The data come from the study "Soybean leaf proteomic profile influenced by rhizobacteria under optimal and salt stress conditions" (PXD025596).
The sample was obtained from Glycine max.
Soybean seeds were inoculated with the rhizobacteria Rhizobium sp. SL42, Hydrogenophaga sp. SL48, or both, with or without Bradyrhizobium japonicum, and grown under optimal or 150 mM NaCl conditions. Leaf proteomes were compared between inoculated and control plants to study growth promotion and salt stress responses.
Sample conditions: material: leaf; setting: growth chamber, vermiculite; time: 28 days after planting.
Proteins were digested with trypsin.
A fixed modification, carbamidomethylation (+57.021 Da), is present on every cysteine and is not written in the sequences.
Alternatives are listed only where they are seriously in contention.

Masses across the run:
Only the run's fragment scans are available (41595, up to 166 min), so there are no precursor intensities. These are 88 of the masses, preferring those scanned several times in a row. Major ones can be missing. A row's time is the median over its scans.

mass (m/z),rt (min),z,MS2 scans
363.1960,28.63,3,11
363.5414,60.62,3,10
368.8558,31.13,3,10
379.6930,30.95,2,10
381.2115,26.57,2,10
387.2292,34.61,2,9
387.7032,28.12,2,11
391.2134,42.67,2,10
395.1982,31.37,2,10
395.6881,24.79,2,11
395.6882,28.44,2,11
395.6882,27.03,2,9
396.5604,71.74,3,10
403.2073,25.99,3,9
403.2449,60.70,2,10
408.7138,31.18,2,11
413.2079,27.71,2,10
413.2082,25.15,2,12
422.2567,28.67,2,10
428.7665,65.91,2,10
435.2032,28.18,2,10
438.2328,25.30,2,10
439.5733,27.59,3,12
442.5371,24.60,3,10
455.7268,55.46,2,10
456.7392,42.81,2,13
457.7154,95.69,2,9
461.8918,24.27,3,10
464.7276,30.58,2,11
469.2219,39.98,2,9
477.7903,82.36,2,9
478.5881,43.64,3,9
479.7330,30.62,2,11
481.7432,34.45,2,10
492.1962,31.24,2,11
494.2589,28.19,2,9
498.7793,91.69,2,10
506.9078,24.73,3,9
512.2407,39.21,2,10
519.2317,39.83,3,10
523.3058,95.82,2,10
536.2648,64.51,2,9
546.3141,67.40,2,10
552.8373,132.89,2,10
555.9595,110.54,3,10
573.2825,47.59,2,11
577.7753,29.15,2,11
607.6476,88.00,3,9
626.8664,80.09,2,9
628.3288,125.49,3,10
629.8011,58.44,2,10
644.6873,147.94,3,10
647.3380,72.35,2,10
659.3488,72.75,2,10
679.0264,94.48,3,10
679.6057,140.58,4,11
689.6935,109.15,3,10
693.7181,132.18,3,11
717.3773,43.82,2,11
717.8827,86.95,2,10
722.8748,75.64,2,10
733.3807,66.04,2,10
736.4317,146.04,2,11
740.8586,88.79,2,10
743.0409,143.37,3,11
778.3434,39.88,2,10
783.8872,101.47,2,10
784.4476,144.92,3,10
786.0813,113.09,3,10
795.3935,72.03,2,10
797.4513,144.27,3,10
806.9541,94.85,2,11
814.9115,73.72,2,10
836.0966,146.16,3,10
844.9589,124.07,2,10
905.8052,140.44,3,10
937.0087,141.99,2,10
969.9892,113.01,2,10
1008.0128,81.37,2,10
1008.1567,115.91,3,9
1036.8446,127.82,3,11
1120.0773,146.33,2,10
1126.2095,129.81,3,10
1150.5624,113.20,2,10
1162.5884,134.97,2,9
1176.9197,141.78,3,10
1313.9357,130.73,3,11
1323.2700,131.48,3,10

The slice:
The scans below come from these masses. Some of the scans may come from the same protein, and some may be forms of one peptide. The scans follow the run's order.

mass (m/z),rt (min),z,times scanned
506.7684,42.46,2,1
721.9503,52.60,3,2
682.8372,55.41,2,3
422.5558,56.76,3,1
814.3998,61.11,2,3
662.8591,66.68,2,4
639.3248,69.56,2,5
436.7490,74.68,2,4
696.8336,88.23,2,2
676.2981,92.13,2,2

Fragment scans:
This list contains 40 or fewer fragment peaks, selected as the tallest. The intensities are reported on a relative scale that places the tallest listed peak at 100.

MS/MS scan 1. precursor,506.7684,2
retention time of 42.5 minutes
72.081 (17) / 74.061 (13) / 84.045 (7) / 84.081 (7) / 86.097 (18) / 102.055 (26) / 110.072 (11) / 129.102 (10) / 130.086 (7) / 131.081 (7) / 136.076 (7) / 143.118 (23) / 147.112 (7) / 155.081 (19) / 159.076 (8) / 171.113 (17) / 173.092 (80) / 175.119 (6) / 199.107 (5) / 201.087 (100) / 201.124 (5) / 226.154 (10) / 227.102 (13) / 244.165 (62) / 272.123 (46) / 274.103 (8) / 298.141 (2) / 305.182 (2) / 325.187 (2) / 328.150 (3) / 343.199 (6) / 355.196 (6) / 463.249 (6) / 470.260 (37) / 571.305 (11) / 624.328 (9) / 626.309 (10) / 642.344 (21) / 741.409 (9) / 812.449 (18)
Possible peptides:
  AEAVATPEPK [0.99]
Fragment matches: 72.081 = immonium V, 74.061 = immonium T, 84.045 = immonium E-H2O, 84.081 = immonium K-NH3, 102.055 = immonium E, 129.102 = y1-H2O, 130.086 = y1-NH3, 143.118 = AV-CO internal, 147.112 = y1, 171.113 = AV internal, 173.092 = a2, 199.107 = TP internal, 201.087 = b2, 226.154 = y2-H2O, 227.102 = PE internal, 244.165 = y2, 272.123 = b3, 328.150 = TPE internal, 343.199 = AVAT internal, 355.196 = y3-H2O, 470.260 = y4, 571.305 = y5, 624.328 = y6-H2O, 642.344 = y6, 741.409 = y7, 812.449 = y8
Probably mixed in: TGDIYSAGTK (2+, m/z 506.75): 159.076 = b2, 274.103 = b3, 305.182 = y3, 463.249 = y5, 626.309 = y6

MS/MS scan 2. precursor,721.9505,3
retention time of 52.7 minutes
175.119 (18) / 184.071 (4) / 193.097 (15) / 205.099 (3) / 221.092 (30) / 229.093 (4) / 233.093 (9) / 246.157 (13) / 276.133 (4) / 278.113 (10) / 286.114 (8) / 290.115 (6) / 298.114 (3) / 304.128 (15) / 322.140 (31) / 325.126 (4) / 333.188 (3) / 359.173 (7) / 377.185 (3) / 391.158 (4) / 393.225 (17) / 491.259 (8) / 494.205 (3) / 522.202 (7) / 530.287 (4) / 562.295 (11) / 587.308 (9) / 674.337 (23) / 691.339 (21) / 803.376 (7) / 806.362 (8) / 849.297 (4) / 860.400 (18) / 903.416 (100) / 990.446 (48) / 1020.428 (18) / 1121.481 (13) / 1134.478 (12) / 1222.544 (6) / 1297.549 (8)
Possible peptides:
  YGGGGGGGGSCYNCGESGHFAR [0.99]
Fragment matches: 175.119 = y1, 193.097 = a2, 221.092 = b2, 229.093 = GGGG internal, 246.157 = y2, 278.113 = b3, 393.225 = y3, 530.287 = y4, 587.308 = y5, 674.337 = y6, 803.376 = y7, 849.297 = b11-H2O, 860.400 = y8, 1020.428 = y9, 1134.478 = y10, 1297.549 = y11

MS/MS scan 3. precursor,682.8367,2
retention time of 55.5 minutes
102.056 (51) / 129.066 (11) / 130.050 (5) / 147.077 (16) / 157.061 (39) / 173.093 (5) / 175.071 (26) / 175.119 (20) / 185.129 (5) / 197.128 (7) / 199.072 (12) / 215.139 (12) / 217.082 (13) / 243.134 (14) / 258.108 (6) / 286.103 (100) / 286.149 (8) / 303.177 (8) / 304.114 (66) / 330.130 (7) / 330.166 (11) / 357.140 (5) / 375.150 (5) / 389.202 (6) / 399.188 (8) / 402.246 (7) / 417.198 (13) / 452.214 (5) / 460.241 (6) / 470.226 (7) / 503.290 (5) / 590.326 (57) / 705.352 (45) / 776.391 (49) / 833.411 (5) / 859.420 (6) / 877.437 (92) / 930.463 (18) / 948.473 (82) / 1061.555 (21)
Possible peptides:
  SSELATADSTVQR [0.99]
Fragment matches: 102.056 = immonium E, 147.077 = a2, 157.061 = b2-H2O, 173.093 = AT internal, 175.071 = b2, 175.119 = y1, 185.129 = LA internal, 199.072 = SE-H2O internal, 215.139 = EL-CO internal, 217.082 = SE internal, 243.134 = EL internal, 286.103 = b3-H2O, 286.149 = y2-NH3, 303.177 = y2, 304.114 = b3, 330.166 = SEL internal, 375.150 = TADS internal, 389.202 = a4, 399.188 = b4-H2O, 402.246 = y3, 417.198 = b4, 470.226 = b5-H2O, 503.290 = y4, 590.326 = y5, 705.352 = y6, 776.391 = y7, 859.420 = y8-H2O, 877.437 = y8, 930.463 = y9-H2O, 948.473 = y9, 1061.555 = y10

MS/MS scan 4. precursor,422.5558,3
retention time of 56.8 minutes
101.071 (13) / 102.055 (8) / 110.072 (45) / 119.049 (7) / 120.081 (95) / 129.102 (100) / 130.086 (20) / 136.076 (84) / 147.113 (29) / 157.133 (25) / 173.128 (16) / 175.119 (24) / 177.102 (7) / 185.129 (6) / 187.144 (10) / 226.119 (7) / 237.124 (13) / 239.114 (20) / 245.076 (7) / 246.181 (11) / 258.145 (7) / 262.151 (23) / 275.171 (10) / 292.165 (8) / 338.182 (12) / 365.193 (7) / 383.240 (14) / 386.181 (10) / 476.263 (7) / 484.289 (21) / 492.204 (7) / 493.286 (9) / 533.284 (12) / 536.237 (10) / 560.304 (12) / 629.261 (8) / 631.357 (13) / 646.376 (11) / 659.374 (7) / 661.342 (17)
Possible peptides:
  YKEDVFTHVK [0.99]
Fragment matches: 102.055 = immonium E, 110.072 = immonium H, 120.081 = immonium F, 129.102 = y1-H2O, 130.086 = y1-NH3, 136.076 = immonium Y, 147.113 = y1, 239.114 = TH internal, 245.076 = ED internal, 246.181 = y2, 258.145 = KE internal, 292.165 = b2, 338.182 = THV internal, 383.240 = y3, 386.181 = FTH internal, 484.289 = y4, 536.237 = b4, 631.357 = y5
Probably mixed in: KINHLVGLDGAK (3+, m/z 422.25): 275.171 = y3, 493.286 = b4, 560.304 = y6, 659.374 = y7

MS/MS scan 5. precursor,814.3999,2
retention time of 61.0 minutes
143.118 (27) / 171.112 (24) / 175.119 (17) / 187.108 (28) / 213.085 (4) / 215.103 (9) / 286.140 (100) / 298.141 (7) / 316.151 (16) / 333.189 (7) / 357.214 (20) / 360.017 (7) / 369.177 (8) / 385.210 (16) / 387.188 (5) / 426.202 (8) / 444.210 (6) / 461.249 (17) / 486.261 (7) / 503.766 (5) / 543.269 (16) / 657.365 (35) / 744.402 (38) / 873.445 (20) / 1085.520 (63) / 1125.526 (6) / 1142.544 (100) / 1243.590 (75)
Possible peptides:
  AVDVTGPDESPVQGTR [0.99]
Fragment matches: 143.118 = a2, 171.112 = b2, 175.119 = y1, 187.108 = VD-CO internal, 213.085 = PD internal, 215.103 = VD internal, 286.140 = b3, 298.141 = DVT-H2O internal, 316.151 = DVT internal, 333.189 = y3, 357.214 = a4, 385.210 = b4, 461.249 = y4, 486.261 = b5, 543.269 = b6, 657.365 = y6, 744.402 = y7, 873.445 = y8, 1085.520 = y10, 1125.526 = y11-NH3, 1142.544 = y11, 1243.590 = y12

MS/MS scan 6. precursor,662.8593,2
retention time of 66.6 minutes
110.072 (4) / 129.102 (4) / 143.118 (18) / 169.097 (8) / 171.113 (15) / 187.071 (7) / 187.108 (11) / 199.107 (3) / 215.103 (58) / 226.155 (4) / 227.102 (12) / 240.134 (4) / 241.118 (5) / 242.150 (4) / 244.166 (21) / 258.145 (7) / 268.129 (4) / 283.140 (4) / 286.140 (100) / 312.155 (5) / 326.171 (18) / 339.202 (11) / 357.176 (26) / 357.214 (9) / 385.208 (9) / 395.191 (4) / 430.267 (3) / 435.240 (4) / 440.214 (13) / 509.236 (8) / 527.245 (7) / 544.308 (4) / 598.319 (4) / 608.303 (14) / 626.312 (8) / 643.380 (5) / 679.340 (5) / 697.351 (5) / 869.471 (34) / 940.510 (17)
Possible peptides:
  VDAVAPEVNSVPK [0.99]
Fragment matches: 129.102 = y1-H2O, 143.118 = AV-CO internal, 169.097 = AP internal, 171.113 = AV internal, 187.071 = DA internal, 187.108 = a2, 199.107 = PE-CO internal, 215.103 = b2, 226.155 = y2-H2O, 227.102 = PE internal, 242.150 = AVA internal, 244.166 = y2, 258.145 = a3, 268.129 = b3-H2O, 286.140 = b3, 326.171 = PEV internal, 339.202 = AVAP internal, 357.176 = DAVA internal, 357.214 = a4, 385.208 = b4, 430.267 = y4, 435.240 = y8²⁺, 440.214 = PEVN internal, 527.245 = PEVNS internal, 544.308 = y5, 626.312 = PEVNSV internal, 643.380 = y6, 869.471 = y8, 940.510 = y9

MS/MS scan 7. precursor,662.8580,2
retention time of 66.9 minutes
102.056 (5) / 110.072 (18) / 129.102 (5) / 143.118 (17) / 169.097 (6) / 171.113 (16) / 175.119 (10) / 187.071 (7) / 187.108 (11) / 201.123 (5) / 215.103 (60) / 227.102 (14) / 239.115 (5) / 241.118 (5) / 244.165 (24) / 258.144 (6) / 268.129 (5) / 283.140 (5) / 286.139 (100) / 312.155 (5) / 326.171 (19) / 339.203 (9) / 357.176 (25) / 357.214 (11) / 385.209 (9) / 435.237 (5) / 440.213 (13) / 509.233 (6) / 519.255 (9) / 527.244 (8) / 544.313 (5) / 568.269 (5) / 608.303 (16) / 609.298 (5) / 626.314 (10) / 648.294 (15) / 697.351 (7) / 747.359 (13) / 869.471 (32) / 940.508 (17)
The same precursor as scan 6 and at about the same time. Shared peaks include scan 6's b2, b3, b4, y2, y5, y8, y8²⁺ and y9.
Possible peptides:
  VDAVAPEVNSVPK [0.99]
Fragment matches: 102.056 = immonium E, 129.102 = y1-H2O, 143.118 = AV-CO internal, 169.097 = AP internal, 171.113 = AV internal, 187.071 = DA internal, 187.108 = a2, 215.103 = b2, 227.102 = PE internal, 244.165 = y2, 258.144 = a3, 268.129 = b3-H2O, 286.139 = b3, 326.171 = PEV internal, 339.203 = AVAP internal, 357.176 = DAVA internal, 357.214 = a4, 385.209 = b4, 435.237 = y8²⁺, 440.213 = PEVN internal, 527.244 = PEVNS internal, 544.313 = y5, 626.314 = PEVNSV internal, 869.471 = y8, 940.508 = y9

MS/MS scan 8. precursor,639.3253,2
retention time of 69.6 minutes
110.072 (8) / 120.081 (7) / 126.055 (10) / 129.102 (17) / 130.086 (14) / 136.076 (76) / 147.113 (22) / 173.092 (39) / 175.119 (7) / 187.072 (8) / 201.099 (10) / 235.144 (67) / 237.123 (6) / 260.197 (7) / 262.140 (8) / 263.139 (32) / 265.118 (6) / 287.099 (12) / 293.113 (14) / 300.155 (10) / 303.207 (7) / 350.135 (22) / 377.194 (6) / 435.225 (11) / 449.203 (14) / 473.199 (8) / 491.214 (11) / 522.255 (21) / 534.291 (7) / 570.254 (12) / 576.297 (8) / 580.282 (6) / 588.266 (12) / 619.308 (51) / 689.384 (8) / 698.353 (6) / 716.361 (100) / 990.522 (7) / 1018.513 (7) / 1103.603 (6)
Possible peptides:
  VYEGIPPPYDK [0.99]
Fragment matches: 129.102 = y1-H2O, 130.086 = y1-NH3, 136.076 = immonium Y, 147.113 = y1, 187.072 = EG internal, 235.144 = a2, 262.140 = y2, 263.139 = b2, 265.118 = YE-CO internal, 293.113 = YE internal, 300.155 = EGI internal, 350.135 = YEG internal, 435.225 = y8-NH3²⁺, 449.203 = b4, 522.255 = y4, 570.254 = PPPYD internal, 619.308 = y5, 698.353 = y6-H2O, 716.361 = y6

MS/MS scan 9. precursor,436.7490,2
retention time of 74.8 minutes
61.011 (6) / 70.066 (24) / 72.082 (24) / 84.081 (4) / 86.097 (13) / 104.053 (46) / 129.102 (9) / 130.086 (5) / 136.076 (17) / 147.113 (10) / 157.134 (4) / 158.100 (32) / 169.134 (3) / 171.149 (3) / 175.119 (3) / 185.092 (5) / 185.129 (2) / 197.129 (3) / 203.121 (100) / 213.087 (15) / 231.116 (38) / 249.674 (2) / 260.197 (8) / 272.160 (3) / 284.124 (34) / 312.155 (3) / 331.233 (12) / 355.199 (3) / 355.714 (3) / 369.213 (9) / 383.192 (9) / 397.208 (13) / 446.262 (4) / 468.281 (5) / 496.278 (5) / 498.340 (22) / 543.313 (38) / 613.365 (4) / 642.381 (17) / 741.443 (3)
Possible peptides:
  MVVPDALK [0.90]
  MVVPDAIK [0.10]
Fragment matches for the first candidate: 70.066 = immonium P, 72.082 = immonium V, 84.081 = immonium K-NH3, 86.097 = immonium L/I, 104.053 = immonium M, 129.102 = y1-H2O, 130.086 = y1-NH3, 147.113 = y1, 157.134 = AL-CO internal, 169.134 = VP-CO internal, 185.092 = PD-CO internal, 185.129 = AL internal, 197.129 = VP internal, 203.121 = a2, 213.087 = PD internal, 231.116 = b2, 260.197 = y2, 272.160 = y5²⁺, 284.124 = PDA internal, 312.155 = VPD internal, 331.233 = y3, 383.192 = VPDA internal, 397.208 = PDAL internal, 446.262 = y4, 543.313 = y5, 642.381 = y6, 741.443 = y7

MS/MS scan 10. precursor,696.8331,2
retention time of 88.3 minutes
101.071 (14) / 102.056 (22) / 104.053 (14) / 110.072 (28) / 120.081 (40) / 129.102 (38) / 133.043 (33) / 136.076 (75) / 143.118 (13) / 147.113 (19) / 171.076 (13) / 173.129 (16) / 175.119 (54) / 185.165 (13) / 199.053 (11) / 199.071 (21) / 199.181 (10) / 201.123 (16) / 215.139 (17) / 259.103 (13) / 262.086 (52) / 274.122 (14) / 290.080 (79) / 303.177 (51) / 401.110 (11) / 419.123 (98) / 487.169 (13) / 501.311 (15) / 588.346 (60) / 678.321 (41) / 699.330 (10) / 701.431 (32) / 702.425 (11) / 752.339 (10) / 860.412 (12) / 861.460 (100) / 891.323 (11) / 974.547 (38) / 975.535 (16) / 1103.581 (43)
Possible peptides:
  CEEICISGGLVR [0.99]
Fragment matches: 102.056 = immonium E, 133.043 = a1, 173.129 = IS-CO internal, 175.119 = y1, 201.123 = IS internal, 262.086 = a2, 274.122 = IC internal, 290.080 = b2, 401.110 = b3-H2O, 419.123 = b3, 501.311 = y5, 588.346 = y6, 701.431 = y7, 861.460 = y8, 974.547 = y9, 1103.581 = y10

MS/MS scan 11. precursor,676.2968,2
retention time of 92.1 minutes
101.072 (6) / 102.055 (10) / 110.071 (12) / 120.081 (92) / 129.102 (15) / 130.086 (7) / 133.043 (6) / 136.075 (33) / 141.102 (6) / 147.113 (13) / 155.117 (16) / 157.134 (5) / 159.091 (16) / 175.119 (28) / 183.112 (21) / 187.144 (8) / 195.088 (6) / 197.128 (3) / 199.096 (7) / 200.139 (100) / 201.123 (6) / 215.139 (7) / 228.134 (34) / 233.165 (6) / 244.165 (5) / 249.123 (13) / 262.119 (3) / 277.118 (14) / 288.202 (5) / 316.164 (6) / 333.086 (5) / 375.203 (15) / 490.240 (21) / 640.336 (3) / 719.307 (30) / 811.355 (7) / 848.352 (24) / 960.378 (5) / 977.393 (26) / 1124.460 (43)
Possible peptides:
  NLFEEGGDWER [0.99]
Fragment matches: 102.055 = immonium E, 120.081 = immonium F, 159.091 = immonium W, 175.119 = y1, 200.139 = a2, 228.134 = b2, 249.123 = FE-CO internal, 277.118 = FE internal, 375.203 = b3, 490.240 = y3, 719.307 = y6, 848.352 = y7, 977.393 = y8, 1124.460 = y9

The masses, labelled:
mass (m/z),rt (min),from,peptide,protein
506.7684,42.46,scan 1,AEAVATPEPK,Rhodanese domain-containing protein (I1MKL0)
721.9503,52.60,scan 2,YGGGGGGGGSCYNCGESGHFAR,Uncharacterized protein (I1JSF3)
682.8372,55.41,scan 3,SSELATADSTVQR,Rhodanese domain-containing protein (I1MKL0)
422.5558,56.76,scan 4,YKEDVFTHVK,26S proteasome regulatory subunit RPN7 (A0A0R4J5N5)
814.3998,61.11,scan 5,AVDVTGPDESPVQGTR,Uncharacterized protein (I1JSF3)
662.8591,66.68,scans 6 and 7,VDAVAPEVNSVPK,Rhodanese domain-containing protein (I1MKL0)
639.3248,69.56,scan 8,VYEGIPPPYDK,Ribosomal protein L13a (C6SYZ8)
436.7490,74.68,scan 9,MVVPDALK,Ribosomal protein L13a (C6SYZ8)
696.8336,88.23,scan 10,CEEICISGGLVR,Ribosomal protein L13a (C6SYZ8)
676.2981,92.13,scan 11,NLFEEGGDWER,26S proteasome regulatory subunit RPN7 (A0A0R4J5N5)

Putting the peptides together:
- Scans 1, 3, 6 and 7: 3 peptides of Rhodanese domain-containing protein (LOC100784482, I1MKL0). These scans cover residues 376-388 and 397-419 of its 455 residues.
- Scans 2 and 5: 2 peptides of Uncharacterized protein (LOC100820359, I1JSF3). These scans cover residues 69-84 and 166-187 of its 194 residues.
- Scans 4 and 11: 2 peptides of 26S proteasome regulatory subunit RPN7 (LOC100810692, A0A0R4J5N5). These scans cover residues 34-43 and 163-173 of its 386 residues.
- Scans 8, 9 and 10: 3 peptides of Ribosomal protein L13a (LOC100499978, C6SYZ8). These scans cover residues 43-54, 109-119 and 123-130 of its 206 residues.